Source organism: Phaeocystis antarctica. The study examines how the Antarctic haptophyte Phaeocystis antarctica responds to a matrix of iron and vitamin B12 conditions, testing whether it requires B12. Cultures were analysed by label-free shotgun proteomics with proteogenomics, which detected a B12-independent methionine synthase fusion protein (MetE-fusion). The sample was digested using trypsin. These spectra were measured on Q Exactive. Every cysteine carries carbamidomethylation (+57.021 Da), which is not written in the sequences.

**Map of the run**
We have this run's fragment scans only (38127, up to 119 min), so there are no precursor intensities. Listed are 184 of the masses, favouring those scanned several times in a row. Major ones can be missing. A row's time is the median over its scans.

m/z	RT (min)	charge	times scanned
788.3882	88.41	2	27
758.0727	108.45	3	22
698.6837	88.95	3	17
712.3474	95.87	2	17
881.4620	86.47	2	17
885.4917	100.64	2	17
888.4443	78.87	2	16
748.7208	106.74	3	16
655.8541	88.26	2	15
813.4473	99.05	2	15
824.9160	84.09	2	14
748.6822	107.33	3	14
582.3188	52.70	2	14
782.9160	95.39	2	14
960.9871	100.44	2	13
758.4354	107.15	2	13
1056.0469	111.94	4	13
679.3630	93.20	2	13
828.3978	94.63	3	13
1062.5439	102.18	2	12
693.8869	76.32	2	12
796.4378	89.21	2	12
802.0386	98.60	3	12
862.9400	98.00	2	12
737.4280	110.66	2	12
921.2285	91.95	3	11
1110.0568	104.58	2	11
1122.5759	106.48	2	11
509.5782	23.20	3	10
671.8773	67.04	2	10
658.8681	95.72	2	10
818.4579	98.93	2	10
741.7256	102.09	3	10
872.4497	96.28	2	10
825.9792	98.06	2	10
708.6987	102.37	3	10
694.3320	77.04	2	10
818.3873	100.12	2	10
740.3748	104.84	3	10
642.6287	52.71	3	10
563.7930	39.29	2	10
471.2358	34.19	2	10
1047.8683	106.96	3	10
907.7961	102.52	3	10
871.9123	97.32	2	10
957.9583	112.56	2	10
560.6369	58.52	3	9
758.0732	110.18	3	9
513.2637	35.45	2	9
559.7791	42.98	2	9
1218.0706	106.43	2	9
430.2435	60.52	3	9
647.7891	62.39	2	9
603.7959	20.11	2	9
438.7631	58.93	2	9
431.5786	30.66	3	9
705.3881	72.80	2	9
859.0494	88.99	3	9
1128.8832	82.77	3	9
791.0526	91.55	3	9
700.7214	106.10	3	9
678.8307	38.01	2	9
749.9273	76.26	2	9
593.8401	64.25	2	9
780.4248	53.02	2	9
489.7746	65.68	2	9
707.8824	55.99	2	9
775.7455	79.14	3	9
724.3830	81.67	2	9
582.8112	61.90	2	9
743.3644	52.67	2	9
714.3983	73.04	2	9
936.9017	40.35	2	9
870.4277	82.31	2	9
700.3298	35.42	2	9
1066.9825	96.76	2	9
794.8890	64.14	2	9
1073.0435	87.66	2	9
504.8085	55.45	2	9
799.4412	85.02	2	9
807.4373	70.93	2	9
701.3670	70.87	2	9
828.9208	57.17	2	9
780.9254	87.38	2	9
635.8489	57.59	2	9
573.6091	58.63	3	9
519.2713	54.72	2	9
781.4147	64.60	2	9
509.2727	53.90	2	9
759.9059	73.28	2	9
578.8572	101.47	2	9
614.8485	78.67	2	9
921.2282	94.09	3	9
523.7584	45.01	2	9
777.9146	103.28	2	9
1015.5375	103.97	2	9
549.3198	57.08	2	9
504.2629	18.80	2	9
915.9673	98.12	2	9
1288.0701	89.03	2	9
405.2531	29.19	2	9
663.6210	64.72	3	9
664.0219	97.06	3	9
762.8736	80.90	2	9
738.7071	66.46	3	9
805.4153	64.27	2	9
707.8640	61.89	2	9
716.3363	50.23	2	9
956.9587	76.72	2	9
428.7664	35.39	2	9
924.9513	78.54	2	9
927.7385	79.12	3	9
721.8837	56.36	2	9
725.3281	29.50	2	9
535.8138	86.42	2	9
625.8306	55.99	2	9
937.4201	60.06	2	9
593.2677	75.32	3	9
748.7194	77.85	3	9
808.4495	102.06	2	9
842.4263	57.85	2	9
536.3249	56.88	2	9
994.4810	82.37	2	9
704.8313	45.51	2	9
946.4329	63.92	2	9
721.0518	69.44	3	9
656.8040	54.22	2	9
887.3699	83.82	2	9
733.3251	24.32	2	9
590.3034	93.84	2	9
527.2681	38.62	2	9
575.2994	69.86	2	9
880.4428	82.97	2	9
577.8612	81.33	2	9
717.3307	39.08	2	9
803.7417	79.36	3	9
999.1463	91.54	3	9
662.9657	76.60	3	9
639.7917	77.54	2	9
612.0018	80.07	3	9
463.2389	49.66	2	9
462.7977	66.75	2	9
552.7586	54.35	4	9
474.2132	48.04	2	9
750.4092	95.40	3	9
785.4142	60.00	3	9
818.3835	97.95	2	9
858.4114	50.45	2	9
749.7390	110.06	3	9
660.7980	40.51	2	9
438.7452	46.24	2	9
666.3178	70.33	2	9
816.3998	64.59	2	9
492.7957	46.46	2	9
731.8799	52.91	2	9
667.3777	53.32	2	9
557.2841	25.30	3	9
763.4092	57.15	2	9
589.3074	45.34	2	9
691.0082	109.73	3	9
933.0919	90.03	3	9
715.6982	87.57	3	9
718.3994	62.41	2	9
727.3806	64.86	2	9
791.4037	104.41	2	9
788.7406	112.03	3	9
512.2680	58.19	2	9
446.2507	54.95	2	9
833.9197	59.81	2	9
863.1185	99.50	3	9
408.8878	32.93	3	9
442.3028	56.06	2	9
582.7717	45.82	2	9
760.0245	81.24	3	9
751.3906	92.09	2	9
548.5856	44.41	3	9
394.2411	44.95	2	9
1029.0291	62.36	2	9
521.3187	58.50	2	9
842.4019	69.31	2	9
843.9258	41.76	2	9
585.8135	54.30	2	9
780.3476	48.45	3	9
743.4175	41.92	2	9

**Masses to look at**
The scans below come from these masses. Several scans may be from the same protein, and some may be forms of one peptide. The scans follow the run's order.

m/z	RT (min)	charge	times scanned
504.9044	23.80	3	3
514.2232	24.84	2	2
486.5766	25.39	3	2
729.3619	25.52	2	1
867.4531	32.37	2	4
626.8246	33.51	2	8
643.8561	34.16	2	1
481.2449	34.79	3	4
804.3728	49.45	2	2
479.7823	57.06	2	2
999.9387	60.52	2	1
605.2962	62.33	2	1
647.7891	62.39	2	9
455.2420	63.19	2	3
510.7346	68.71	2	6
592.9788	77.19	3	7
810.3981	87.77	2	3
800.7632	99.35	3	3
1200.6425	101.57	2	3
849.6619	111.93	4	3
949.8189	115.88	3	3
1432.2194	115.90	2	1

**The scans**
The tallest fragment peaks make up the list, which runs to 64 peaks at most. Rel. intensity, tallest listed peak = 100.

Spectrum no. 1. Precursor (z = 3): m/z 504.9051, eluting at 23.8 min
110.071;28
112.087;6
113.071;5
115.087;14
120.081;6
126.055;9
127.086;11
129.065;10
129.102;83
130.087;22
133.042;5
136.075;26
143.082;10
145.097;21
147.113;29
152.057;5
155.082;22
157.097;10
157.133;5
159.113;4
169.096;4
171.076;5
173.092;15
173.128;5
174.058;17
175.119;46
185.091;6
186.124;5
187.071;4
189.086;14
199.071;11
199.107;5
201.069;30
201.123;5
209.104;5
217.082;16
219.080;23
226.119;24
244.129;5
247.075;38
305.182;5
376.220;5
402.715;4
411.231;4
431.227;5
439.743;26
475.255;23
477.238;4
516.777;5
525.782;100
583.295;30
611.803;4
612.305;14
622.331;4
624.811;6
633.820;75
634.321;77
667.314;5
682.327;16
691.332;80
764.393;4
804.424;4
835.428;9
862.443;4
First choice: MDTDTAGPYSK[+42.0470]ER
How sure: high, 85%
Other possibilities: none of these - very low, 15%
Fragment matches: 112.087 Imm-R-NH3, 127.086 int GP-CO, 129.065 int AG, 136.075 Imm-Y, 145.097 int TA-CO, 155.082 int GP, 173.092 int TA, 175.119 y1, 189.086 int DT-CO, 199.071 int DT-H2O, 217.082 int DT, 219.080 a2, 226.119 int AGP, 247.075 b2, 402.715 y6-NH3^2, 411.231 y6^2, 431.227 y7-NH3^2, 439.743 y7^2, 475.255 y8^2, 516.777 y9-H2O^2, 525.782 y9^2, 583.295 y10^2, 624.811 y11-H2O^2, 633.820 y11^2, 634.321 y11^2 iso1, 682.327 y12-H2O^2, 691.332 y12^2, 804.424 y6-NH3

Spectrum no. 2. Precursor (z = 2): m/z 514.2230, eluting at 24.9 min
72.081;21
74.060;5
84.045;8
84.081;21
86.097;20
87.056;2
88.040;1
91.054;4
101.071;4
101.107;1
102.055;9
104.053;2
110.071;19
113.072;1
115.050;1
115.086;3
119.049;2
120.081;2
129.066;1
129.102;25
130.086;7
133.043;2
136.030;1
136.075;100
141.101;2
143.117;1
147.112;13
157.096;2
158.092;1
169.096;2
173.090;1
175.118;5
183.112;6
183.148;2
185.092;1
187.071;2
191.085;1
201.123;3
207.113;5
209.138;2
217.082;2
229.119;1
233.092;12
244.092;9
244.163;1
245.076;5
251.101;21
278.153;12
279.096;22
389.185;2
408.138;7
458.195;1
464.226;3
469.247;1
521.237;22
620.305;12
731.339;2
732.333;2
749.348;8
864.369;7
First choice: YDEVGGEMK
How sure: very high, 99%
Fragment matches: 72.081 Imm-V, 84.045 Imm-E-H2O, 84.081 Imm-K-NH3, 87.056 int GG-CO, 88.040 Imm-D, 101.107 Imm-K, 102.055 Imm-E, 104.053 Imm-M, 115.050 int GG, 129.102 y1-H2O, 130.086 y1-NH3, 136.075 Imm-Y, 147.112 y1, 157.096 int VG, 187.071 int GE, 201.123 int EV-CO, 217.082 int DE-CO, 229.119 int EV, 244.092 int GGE, 245.076 int DE, 251.101 a2, 278.153 y2, 279.096 b2, 389.185 y3-H2O, 408.138 b3, 521.237 y5, 620.305 y6, 731.339 y7-H2O, 749.348 y7, 864.369 y8

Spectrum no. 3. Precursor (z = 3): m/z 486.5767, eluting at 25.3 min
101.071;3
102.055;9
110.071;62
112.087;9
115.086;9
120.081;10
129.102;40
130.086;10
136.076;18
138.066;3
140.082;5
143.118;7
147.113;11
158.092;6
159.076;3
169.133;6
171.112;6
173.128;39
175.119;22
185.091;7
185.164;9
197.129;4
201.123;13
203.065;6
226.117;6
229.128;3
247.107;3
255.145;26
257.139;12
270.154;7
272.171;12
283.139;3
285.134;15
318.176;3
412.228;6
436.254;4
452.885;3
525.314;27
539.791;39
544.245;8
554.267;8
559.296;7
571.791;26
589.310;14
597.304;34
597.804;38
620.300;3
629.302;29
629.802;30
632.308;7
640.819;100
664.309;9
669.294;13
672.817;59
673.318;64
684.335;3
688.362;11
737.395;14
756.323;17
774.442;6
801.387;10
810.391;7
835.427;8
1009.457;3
First choice: ISDANRPDIGM[+15.9949]PR
How sure: very high, 99%
Fragment matches: 112.087 Imm-R-NH3, 158.092 y1-NH3, 173.128 a2, 175.119 y1, 201.123 b2, 255.145 y2-NH3, 272.171 y2, 412.228 y4-CH4SO, 525.314 y5-CH4SO, 539.791 y10-CH4SO^2, 571.791 y10^2, 589.310 y5, 597.304 y11-CH4SO^2, 597.804 y11-CH4SO^2 iso1, 620.300 y11-H2O^2, 629.302 y11^2, 629.802 y11^2 iso1, 640.819 y12-CH4SO^2, 664.309 y12-NH3^2, 672.817 y12^2, 673.318 y12^2 iso1, 737.395 y7-CH4SO, 801.387 y7

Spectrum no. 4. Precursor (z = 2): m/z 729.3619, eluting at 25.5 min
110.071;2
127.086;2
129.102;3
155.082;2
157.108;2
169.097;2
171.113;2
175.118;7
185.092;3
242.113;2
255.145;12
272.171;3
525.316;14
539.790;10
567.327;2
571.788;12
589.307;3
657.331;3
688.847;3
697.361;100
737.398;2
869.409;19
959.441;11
Same neutral mass as scan 3, at another charge and at about the same time. The peaks in common include scan 3's y1, y2, y5 and y10^2.
First choice: ISDANRPDIGM[+15.9949]PR
How sure: high, 90%
Fragment matches: 157.108 y1-H2O, 175.118 y1, 255.145 y2-NH3, 272.171 y2, 525.316 y5-CH4SO, 539.790 y10-CH4SO^2, 571.788 y10^2, 589.307 y5, 657.331 b6, 697.361 precursor-CH4SO^2, 869.409 b8

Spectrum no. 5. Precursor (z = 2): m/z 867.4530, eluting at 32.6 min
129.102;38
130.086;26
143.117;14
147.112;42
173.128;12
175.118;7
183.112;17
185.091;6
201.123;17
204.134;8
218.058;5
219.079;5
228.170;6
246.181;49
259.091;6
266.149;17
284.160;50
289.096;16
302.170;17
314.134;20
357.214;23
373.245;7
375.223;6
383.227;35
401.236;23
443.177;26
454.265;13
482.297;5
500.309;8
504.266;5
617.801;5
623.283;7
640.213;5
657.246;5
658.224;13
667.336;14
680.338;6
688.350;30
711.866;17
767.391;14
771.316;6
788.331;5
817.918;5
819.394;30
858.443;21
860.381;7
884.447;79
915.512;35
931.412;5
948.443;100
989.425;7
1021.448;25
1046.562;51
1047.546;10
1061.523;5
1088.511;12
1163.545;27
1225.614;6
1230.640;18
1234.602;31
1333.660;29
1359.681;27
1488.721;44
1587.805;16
First choice: no peptide assigned

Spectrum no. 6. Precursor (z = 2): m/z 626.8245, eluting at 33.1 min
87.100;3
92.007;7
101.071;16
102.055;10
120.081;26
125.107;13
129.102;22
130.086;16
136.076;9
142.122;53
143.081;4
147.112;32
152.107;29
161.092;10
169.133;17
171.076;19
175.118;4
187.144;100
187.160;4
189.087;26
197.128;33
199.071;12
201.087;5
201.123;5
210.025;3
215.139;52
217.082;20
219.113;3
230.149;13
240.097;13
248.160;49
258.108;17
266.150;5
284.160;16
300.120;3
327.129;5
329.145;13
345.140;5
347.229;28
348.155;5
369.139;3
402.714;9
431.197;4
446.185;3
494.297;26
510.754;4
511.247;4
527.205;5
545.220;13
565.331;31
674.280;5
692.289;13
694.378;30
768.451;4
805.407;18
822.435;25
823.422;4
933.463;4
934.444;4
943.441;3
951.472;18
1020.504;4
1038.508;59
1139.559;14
First choice: unidentified

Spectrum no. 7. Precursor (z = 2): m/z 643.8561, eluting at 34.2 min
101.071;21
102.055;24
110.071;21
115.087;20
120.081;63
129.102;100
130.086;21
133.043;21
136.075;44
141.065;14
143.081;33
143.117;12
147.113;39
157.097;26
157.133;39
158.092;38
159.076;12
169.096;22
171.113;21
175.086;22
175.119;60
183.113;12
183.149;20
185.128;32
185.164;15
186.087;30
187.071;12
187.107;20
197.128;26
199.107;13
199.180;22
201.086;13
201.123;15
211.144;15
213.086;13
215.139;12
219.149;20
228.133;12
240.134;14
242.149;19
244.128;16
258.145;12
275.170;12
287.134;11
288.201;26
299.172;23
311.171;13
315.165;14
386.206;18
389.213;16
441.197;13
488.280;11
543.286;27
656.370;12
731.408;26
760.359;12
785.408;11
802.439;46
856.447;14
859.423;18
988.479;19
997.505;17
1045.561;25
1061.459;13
First choice: AAVSGVASGVVNGAK
How sure: very high, 99%
Fragment matches: 115.087 a2, 129.102 y1-H2O, 130.086 y1-NH3, 143.081 b2, 147.113 y1, 201.123 y2-NH3, 228.133 int GVA, 242.149 b3, 244.128 int VSG, 258.145 y3-NH3, 275.170 y3, 311.171 b4-H2O, 315.165 int AVSG, 386.206 b5, 389.213 y4, 488.280 y5, 731.408 y8, 785.408 y9-NH3, 802.439 y9, 1045.561 y12

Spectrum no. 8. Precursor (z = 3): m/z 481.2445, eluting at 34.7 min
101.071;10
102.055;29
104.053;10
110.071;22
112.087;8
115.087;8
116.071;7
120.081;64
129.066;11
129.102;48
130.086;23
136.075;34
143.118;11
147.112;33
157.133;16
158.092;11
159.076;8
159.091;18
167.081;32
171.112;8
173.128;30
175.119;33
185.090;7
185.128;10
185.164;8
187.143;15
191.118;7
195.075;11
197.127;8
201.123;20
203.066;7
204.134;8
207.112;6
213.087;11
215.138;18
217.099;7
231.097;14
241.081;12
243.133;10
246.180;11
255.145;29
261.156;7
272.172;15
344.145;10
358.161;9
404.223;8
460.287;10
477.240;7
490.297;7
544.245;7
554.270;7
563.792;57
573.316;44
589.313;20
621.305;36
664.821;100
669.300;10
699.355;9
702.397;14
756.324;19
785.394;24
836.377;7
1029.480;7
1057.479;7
Against scan 3, this peptide measures about 16.00 Da lighter. Recurring here: scan 3's b2, y1 and y2. Shifted by that mass, divided by the ion's charge: that scan's y5 to 573.316, y7 to 785.394, y10^2 to 563.792, y11^2 to 621.305, y12^2 to 664.821.
First choice: ISDANRPDIGMPR
How sure: very high, 99%
Fragment matches: 104.053 Imm-M, 112.087 Imm-R-NH3, 158.092 y1-NH3, 173.128 a2, 175.119 y1, 201.123 b2, 255.145 y2-NH3, 272.172 y2, 563.792 y10^2, 573.316 y5, 621.305 y11^2, 664.821 y12^2, 785.394 y7

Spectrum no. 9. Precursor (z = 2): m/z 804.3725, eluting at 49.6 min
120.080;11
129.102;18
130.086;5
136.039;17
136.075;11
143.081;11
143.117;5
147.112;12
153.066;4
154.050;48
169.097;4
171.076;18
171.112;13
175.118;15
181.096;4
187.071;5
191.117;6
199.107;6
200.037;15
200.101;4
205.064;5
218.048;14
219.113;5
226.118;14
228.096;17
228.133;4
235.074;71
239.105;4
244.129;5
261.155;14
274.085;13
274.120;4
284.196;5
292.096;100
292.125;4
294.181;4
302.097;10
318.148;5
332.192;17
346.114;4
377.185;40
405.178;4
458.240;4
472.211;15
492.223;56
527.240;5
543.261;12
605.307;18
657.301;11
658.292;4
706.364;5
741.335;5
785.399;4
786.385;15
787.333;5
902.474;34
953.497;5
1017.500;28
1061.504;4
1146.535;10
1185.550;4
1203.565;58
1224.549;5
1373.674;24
First choice: SM[+15.9949]GLGEDVPTLCANK
How sure: very high, 99%
Fragment matches: 129.102 y1-H2O, 130.086 y1-NH3, 143.117 int GL-CO, 147.112 y1, 171.076 b2-CH4SO, 171.112 int GL, 181.096 int PT-H2O, 187.071 int GE, 199.107 int PT, 205.064 int M[+15.9949]G, 228.096 b3-CH4SO, 228.133 int GLG, 235.074 b2, 244.129 y2-NH3, 261.155 y2, 274.085 b3-H2O, 274.120 int LC, 292.096 b3, 302.097 int GED, 318.148 int M[+15.9949]GL, 332.192 y3, 377.185 a4, 405.178 b4, 492.223 y4, 543.261 int PTLCA, 605.307 y5, 657.301 int PTLCAN, 741.335 b8-CH4SO, 785.399 y7-H2O, 786.385 y7-NH3, 787.333 b8-H2O, 902.474 y8, 1017.500 y9, 1146.535 y10, 1185.550 y11-H2O, 1203.565 y11, 1373.674 y13

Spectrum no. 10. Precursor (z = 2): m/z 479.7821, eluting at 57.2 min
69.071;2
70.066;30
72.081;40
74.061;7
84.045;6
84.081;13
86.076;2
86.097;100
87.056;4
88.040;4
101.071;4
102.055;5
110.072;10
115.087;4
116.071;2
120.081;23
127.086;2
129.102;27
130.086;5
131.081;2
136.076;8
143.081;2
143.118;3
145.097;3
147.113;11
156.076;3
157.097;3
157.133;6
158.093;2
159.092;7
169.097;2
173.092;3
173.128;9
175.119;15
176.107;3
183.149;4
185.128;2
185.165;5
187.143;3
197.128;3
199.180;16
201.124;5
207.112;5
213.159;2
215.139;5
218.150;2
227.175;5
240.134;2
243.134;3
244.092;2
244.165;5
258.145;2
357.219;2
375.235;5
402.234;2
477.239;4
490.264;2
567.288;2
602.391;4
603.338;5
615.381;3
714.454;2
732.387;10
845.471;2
First choice: ILEIDSLR
How sure: very high, 99%
Fragment matches: 84.045 Imm-E-H2O, 86.097 Imm-L/I, 88.040 Imm-D, 102.055 Imm-E, 158.093 y1-NH3, 175.119 y1, 199.180 a2, 227.175 b2, 375.235 y3, 490.264 y4, 732.387 y6, 845.471 y7

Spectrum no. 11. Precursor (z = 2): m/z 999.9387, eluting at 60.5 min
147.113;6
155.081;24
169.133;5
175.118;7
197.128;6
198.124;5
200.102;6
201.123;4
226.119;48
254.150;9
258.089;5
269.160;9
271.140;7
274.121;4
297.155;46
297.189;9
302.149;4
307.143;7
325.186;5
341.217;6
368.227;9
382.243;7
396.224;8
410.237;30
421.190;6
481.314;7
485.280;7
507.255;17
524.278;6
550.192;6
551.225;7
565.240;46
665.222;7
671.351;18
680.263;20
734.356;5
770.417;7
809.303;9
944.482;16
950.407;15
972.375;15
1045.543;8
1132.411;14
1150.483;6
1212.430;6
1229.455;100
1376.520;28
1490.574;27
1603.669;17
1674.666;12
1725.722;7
First choice: VPGAALNFPCYEDGSNCK
How sure: very high, 99%
Fragment matches: 147.113 y1, 155.081 int PG, 169.133 a2, 197.128 b2, 200.102 int GAA, 226.119 int PGA, 254.150 b3, 258.089 int PC, 297.155 int PGAA, 297.189 a4, 307.143 y2, 325.186 b4, 368.227 a5, 396.224 b5, 410.237 int PGAAL, 421.190 y3, 550.192 int PCYE, 565.240 y5, 665.222 int PCYED, 680.263 y6, 770.417 b8, 809.303 y7, 950.407 y17^2, 972.375 y8, 1132.411 y9, 1212.430 y10-NH3, 1229.455 y10, 1376.520 y11, 1490.574 y12, 1603.669 y13, 1674.666 y14

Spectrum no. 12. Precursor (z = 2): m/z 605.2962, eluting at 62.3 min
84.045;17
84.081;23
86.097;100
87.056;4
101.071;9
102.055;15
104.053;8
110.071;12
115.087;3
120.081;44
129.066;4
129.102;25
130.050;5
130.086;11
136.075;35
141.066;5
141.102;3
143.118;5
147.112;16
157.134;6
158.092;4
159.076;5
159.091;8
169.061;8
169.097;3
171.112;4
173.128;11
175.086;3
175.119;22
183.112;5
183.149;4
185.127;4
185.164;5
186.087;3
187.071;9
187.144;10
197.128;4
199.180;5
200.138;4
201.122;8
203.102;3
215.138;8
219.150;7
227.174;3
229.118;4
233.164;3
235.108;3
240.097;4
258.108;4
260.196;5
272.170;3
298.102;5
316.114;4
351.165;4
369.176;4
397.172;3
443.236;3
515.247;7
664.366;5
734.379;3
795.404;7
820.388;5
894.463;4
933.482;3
First choice: EGEVMADAFIK
How sure: very high, 99%
Fragment matches: 84.045 Imm-E-H2O, 84.081 Imm-K-NH3, 86.097 Imm-L/I, 102.055 a1, 104.053 Imm-M, 120.081 Imm-F, 129.102 y1-H2O, 130.086 y1-NH3, 147.112 y1, 159.076 a2, 169.061 b2-H2O, 187.071 b2, 201.122 int EV-CO, 229.118 int EV, 258.108 int ADA, 260.196 y2, 298.102 b3-H2O, 316.114 b3, 397.172 b4-H2O, 664.366 y6, 795.404 y7

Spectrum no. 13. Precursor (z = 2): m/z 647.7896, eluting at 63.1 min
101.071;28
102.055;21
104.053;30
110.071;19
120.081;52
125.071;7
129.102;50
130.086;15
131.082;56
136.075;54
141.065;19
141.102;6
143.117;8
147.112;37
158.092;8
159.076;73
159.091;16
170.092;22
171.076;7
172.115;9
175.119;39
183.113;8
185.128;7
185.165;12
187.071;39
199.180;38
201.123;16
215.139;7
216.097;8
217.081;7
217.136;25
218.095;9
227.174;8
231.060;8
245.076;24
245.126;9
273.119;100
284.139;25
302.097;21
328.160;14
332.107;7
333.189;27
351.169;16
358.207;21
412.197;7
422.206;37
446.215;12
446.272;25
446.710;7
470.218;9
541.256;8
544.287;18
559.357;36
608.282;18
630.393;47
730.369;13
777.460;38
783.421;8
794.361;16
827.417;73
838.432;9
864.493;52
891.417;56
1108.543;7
First choice: SANMPWWAGM[+15.9949]K
How sure: very high, 99%
Fragment matches: 104.053 Imm-M, 129.102 y1-H2O, 130.086 y1-NH3, 131.082 a2, 141.065 b2-H2O, 147.112 y1, 159.076 b2, 159.091 Imm-W, 245.126 a3, 273.119 b3, 351.169 y3, 358.207 y4-CH4SO, 422.206 y4, 446.215 y7^2, 470.218 int PWW, 541.256 int PWWA, 544.287 y5-CH4SO, 608.282 y5, 730.369 y6-CH4SO, 794.361 y6, 827.417 y7-CH4SO, 891.417 y7
Probably co-isolated: ADDESFALLSAR (2+, m/z 647.82): 175.119 y1, 187.071 b2, 302.097 b3, 333.189 y3, 446.272 y4, 559.357 y5, 630.393 y6, 777.460 y7, 864.493 y8

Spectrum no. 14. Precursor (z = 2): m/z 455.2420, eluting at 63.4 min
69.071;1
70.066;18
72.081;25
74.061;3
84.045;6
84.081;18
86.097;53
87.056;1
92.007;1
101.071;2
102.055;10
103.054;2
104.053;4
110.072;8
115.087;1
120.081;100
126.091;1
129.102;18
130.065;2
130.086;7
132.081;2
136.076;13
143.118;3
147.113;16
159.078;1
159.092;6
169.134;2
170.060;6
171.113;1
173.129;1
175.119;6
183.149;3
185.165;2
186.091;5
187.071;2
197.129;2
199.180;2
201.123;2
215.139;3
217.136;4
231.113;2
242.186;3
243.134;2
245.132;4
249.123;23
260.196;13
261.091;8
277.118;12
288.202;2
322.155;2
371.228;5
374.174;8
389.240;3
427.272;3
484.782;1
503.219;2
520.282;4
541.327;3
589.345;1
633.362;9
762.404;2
First choice: no reliable match

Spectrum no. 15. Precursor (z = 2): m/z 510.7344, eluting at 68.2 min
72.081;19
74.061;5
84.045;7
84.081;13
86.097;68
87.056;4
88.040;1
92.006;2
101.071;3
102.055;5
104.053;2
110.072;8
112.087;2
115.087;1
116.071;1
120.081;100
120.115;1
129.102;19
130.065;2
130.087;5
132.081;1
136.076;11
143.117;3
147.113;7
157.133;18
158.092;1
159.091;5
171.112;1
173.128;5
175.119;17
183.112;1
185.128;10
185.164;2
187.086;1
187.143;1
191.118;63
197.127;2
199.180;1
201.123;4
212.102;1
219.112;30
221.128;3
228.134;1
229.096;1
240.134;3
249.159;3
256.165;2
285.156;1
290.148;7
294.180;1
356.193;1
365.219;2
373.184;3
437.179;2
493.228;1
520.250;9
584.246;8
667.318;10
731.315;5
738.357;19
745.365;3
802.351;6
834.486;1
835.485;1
First choice: AFAFFM[+15.9949]DR
How sure: very high, 99%
Fragment matches: 88.040 Imm-D, 104.053 Imm-M, 112.087 Imm-R-NH3, 120.081 Imm-F, 158.092 y1-NH3, 175.119 y1, 191.118 a2, 219.112 b2, 290.148 b3, 373.184 y3-CH4SO, 437.179 y3, 520.250 y4-CH4SO, 584.246 y4, 667.318 y5-CH4SO, 731.315 b6, 738.357 y6-CH4SO, 802.351 y6

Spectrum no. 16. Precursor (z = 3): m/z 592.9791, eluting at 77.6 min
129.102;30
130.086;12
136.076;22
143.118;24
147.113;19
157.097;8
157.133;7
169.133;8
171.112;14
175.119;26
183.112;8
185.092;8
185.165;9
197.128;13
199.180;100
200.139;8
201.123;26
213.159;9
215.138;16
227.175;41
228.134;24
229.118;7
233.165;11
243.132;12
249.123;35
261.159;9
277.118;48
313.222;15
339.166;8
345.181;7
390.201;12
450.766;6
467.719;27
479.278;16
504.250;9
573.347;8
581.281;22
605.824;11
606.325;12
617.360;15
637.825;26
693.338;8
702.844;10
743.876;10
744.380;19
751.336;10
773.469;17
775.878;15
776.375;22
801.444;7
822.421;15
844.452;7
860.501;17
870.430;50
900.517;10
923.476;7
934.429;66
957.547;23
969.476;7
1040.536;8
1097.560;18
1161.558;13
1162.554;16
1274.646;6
First choice: LLFELGGIPEREM[+15.9949]EK
How sure: high, 90%
Fragment matches: 129.102 y1-H2O, 130.086 y1-NH3, 147.113 y1, 199.180 a2, 227.175 b2, 228.134 int LGG, 390.201 int LFE, 467.719 y7^2, 581.281 y10^2, 605.824 y11-CH4SO^2, 606.325 y11-CH4SO^2 iso1, 637.825 y11^2, 693.338 y12-H2O^2, 743.876 y13-CH4SO^2, 775.878 y13^2, 776.375 y13^2 iso1, 870.430 y7-CH4SO, 934.429 y7, 1040.536 y9-CH4SO, 1097.560 y10-CH4SO, 1161.558 y10, 1162.554 y10 iso1, 1274.646 y11

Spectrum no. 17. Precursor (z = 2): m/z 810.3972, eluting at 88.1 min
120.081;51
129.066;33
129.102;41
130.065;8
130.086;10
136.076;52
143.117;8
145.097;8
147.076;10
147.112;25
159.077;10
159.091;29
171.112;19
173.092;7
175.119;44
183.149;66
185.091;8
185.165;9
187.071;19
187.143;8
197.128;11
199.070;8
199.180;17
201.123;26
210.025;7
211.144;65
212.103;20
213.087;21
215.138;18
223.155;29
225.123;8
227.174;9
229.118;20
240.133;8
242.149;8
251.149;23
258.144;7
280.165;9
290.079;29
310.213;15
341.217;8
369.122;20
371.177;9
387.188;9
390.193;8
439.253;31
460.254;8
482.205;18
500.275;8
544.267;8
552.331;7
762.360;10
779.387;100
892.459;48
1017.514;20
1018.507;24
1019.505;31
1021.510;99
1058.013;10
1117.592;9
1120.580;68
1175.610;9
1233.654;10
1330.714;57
First choice: ECPLVELPLCYAR
How sure: very high, 99%
Fragment matches: 136.076 Imm-Y, 175.119 y1, 290.079 b2, 310.213 int PLV, 369.122 b3-H2O, 390.193 y6^2, 439.253 int PLVE, 482.205 b4-H2O, 762.360 y6-NH3, 779.387 y6, 892.459 y7, 1021.510 y8, 1120.580 y9, 1233.654 y10, 1330.714 y11

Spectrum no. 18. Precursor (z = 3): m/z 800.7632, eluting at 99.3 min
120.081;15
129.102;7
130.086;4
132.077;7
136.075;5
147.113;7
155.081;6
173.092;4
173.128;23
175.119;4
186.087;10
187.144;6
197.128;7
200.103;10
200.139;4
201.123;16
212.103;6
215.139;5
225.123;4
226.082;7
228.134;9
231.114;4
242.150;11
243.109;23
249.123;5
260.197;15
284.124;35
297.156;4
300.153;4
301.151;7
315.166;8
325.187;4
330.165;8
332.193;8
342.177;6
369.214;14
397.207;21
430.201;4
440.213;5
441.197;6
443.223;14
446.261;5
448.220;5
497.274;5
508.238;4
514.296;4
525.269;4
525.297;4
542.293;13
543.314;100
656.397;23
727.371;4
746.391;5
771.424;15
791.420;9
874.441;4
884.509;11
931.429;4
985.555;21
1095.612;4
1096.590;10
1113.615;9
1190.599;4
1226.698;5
First choice: SLNQVGQFTAQIQTLDIPGEIK
How sure: very high, 99%
Fragment matches: 120.081 Imm-F, 129.102 y1-H2O, 130.086 y1-NH3, 147.113 y1, 155.081 int PG, 173.092 int TA, 173.128 a2, 186.087 int GQ, 187.144 int TL-CO, 197.128 int TL-H2O, 200.103 int AQ, 200.139 int LN-CO, 201.123 b2, 215.139 int TL, 228.134 int LN, 231.114 int FT-H2O, 242.150 int QI, 243.109 int NQ, 249.123 int FT, 260.197 y2, 284.124 int PGE, 297.156 b3-H2O, 300.153 int GEI, 301.151 int TAQ, 315.166 b3, 330.165 int TLD, 342.177 int NQV, 397.207 int IPGE, 443.223 b4, 446.261 y4, 448.220 int QFTA, 514.296 a5, 525.269 b5-NH3, 542.293 b5, 543.314 y5, 656.397 y6, 727.371 b7, 771.424 y7, 874.441 b8, 884.509 y8, 985.555 y9, 1095.612 y10-H2O, 1096.590 y10-NH3, 1113.615 y10, 1226.698 y11

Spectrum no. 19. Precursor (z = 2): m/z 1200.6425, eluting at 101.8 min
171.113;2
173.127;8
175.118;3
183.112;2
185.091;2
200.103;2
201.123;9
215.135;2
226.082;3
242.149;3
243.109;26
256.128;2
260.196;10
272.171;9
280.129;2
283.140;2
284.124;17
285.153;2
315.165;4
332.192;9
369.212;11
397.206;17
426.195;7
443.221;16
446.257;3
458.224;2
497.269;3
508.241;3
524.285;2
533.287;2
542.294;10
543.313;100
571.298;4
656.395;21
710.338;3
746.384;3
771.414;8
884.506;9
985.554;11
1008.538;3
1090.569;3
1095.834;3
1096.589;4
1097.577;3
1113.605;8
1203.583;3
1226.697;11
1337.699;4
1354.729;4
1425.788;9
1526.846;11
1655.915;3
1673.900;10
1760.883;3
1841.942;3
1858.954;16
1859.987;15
Same neutral mass as scan 18, at another charge, but 2 min later. Recurring here: that scan's y4, y5, y6, y7, y8, y9, y10 and y11.
First choice: SLNQVGQFTAQIQTLDIPGEIK
How sure: very high, 99%
Fragment matches: 173.127 a2, 183.112 b2-H2O, 200.103 int AQ, 201.123 b2, 242.149 int QI, 243.109 int NQ, 260.196 y2, 284.124 int PGE, 285.153 int QVG, 315.165 b3, 397.206 int IPGE, 426.195 b4-NH3, 443.221 b4, 446.257 y4, 458.224 int QTLD, 524.285 b5-H2O, 542.294 b5, 543.313 y5, 656.395 y6, 710.338 b7-NH3, 771.414 y7, 884.506 y8, 985.554 y9, 1096.589 y10-NH3, 1113.605 y10, 1226.697 y11, 1425.788 y13, 1526.846 y14, 1655.915 y15-H2O, 1673.900 y15, 1841.942 y17-NH3

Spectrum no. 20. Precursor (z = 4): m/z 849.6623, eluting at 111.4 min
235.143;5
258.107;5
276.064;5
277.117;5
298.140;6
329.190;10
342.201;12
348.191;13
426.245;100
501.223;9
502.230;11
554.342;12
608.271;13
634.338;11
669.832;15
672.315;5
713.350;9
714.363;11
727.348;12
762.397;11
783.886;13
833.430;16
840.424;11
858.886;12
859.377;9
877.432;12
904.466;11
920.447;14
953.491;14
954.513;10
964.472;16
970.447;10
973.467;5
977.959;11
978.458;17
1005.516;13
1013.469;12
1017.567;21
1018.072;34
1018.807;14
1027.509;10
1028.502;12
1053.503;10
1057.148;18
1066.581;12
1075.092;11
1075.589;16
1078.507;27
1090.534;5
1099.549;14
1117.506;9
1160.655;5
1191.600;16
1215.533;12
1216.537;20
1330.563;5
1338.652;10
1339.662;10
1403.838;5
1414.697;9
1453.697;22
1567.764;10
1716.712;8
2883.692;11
First choice: ILDPNDK[+42.0470]SECQVDCLLDFLNSYCKPPGR
How sure: moderate, 80%
Other possibilities: none of these - very low, 20%
Fragment matches: 276.064 int DC, 329.190 y3, 342.201 b3, 426.245 y4, 502.230 int DCLL, 554.342 y5, 669.832 y11^2, 713.350 int PNDK[+42.0470]SE, 714.363 y6, 727.348 y12^2, 783.886 y13^2, 840.424 y14^2, 858.886 b14^2, 877.432 y7, 920.447 y15^2, 964.472 y8, 977.959 y16^2, 978.458 y16^2 iso1, 1018.807 y25^3, 1027.509 y17^2, 1057.148 y26^3, 1078.507 y9, 1191.600 y10, 1338.652 y11, 1339.662 y11 iso1, 1453.697 y12

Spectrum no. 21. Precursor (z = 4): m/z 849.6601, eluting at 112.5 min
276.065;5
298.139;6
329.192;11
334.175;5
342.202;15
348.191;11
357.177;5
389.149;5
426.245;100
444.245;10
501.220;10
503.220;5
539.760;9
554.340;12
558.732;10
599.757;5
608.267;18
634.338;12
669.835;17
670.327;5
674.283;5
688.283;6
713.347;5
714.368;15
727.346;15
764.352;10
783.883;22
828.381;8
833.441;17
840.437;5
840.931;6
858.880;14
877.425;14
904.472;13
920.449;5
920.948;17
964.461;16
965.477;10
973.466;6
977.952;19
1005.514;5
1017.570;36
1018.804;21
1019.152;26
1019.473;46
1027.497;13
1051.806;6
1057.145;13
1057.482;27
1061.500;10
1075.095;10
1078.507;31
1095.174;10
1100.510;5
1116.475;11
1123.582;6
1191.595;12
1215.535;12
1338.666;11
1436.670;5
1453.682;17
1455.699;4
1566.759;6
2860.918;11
First choice: ILDPNDK[+42.0470]SECQVDCLLDFLNSYCKPPGR
How sure: moderate, 80%
Other possibilities: none of these - very low, 20%
Fragment matches: 276.065 int DC, 329.192 y3, 342.202 b3, 389.149 int DCL, 426.245 y4, 539.760 y9^2, 554.340 y5, 669.835 y11^2, 713.347 int PNDK[+42.0470]SE, 714.368 y6, 727.346 y12^2, 764.352 y25^4, 783.883 y13^2, 840.437 y14^2, 858.880 b14^2, 877.425 y7, 920.449 y15^2, 964.461 y8, 977.952 y16^2, 1018.804 y25^3, 1027.497 y17^2, 1057.145 y26^3, 1057.482 y26^3 iso1, 1061.500 y9-NH3, 1078.507 y9, 1191.595 y10, 1338.666 y11, 1436.670 y12-NH3, 1453.682 y12, 1566.759 y13

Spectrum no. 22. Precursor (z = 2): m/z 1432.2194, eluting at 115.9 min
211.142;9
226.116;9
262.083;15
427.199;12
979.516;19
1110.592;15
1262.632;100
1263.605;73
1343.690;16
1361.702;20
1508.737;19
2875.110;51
First choice: NMISGAAQADVALLM[+15.9949]VPADGNFTTAIQK
How sure: low, 40%
Other possibilities: NM[+15.9949]ISGAAQADVALLMVPADGNFTTAIQK - very low, 20%; none of these - low, 40%
Fragment matches, assuming the first: 979.516 y9, 1262.632 y12, 1343.690 y13-H2O, 1361.702 y13, 1508.737 y14

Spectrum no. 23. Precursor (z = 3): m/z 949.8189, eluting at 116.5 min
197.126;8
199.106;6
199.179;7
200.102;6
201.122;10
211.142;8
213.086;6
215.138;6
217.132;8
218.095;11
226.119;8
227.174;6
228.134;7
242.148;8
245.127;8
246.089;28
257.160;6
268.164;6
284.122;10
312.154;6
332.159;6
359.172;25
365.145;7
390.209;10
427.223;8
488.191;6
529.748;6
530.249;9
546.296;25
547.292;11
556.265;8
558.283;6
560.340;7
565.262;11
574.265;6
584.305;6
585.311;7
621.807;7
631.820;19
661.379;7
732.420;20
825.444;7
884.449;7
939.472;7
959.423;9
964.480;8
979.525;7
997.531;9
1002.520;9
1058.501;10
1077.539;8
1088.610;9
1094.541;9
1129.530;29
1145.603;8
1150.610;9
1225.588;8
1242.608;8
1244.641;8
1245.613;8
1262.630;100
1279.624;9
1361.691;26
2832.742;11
First choice: NMISGAAQADVALLMVPADGNFTTAIQK
How sure: very high, 99%
Fragment matches: 197.126 int VP, 199.179 int LL-CO, 200.102 int AQ, 201.122 int IS, 218.095 a2, 227.174 int LL, 242.148 int IQ, 246.089 b2, 257.160 y2-H2O, 268.164 int VPA, 284.122 int PAD, 332.159 int MIS, 359.172 b3, 560.340 y5, 574.265 b6, 631.820 y12^2, 661.379 y6, 959.423 b10, 979.525 y9, 1002.520 y19^2, 1058.501 b11, 1094.541 y10, 1129.530 b12, 1225.588 b13-NH3, 1242.608 b13, 1244.641 y12-H2O, 1245.613 y12-NH3, 1262.630 y12, 1361.691 y13

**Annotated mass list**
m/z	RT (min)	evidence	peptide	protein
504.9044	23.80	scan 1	MDTDTAGPYSK[+42.0470]ER	Tr-type G domain-containing protein (A0A7S0ELL7)
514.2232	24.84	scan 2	YDEVGGEMK	Tr-type G domain-containing protein (A0A7S0ELL7)
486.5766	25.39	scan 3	ISDANRPDIGM[+15.9949]PR	AMP-dependent synthetase/ligase domain-containing protein (A0A7S0E7J9)
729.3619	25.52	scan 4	ISDANRPDIGM[+15.9949]PR	AMP-dependent synthetase/ligase domain-containing protein (A0A7S0E7J9)
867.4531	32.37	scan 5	unassigned	-
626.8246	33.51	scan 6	unassigned	-
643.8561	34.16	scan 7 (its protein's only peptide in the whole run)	AAVSGVASGVVNGAK	Thioredoxin domain-containing protein (A0A7S0EAR3) (rests on one peptide)
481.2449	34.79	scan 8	ISDANRPDIGMPR	AMP-dependent synthetase/ligase domain-containing protein (A0A7S0E7J9)
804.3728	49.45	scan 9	SM[+15.9949]GLGEDVPTLCANK	AMP-dependent synthetase/ligase domain-containing protein (A0A7S0E7J9)
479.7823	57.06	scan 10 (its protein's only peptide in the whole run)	ILEIDSLR	secA (rests on one peptide)
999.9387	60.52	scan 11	VPGAALNFPCYEDGSNCK	Peptidase C1A papain C-terminal domain-containing protein (A0A7S0ENQ6)
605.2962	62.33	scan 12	EGEVMADAFIK	Homoserine dehydrogenase (A0A7S0HGW6)
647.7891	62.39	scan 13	SANMPWWAGM[+15.9949]K	Tr-type G domain-containing protein (A0A7S0ELL7)
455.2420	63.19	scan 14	unassigned	-
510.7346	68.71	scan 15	AFAFFM[+15.9949]DR	Tr-type G domain-containing protein (A0A7S0ELL7)
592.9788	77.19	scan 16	LLFELGGIPEREM[+15.9949]EK	Tr-type G domain-containing protein (A0A7S0ELL7)
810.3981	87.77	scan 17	ECPLVELPLCYAR	AMP-dependent synthetase/ligase domain-containing protein (A0A7S0E7J9)
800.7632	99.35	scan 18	SLNQVGQFTAQIQTLDIPGEIK	Tr-type G domain-containing protein (A0A7S0ELL7)
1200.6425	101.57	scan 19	SLNQVGQFTAQIQTLDIPGEIK	Tr-type G domain-containing protein (A0A7S0ELL7)
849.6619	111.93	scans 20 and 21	ILDPNDK[+42.0470]SECQVDCLLDFLNSYCKPPGR (uncertain)	Tr-type G domain-containing protein (A0A7S0ELL7), if the peptide is right
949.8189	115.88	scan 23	NMISGAAQADVALLMVPADGNFTTAIQK	Tr-type G domain-containing protein (A0A7S0ELL7)
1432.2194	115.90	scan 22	NMISGAAQADVALLM[+15.9949]VPADGNFTTAIQK (only a guess)	Tr-type G domain-containing protein (A0A7S0ELL7), if the peptide is right

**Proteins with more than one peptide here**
- Scans 1, 2, 13, 15, 16, 18, 19 and 23: 7 peptides of Tr-type G domain-containing protein (PANT1444_LOCUS10410, A0A7S0ELL7). These scans cover residues 28-42, 56-63, 102-129, 163-184, 218-228 and 355-376 of its 479 residues. Scans 20, 21 and 22 may belong here too.
- Scans 3, 4, 8, 9 and 17: 3 peptides of AMP-dependent synthetase/ligase domain-containing protein (PANT1444_LOCUS4078, A0A7S0E7J9). These scans cover residues 116-128, 214-226 and 249-263 of its 329 residues.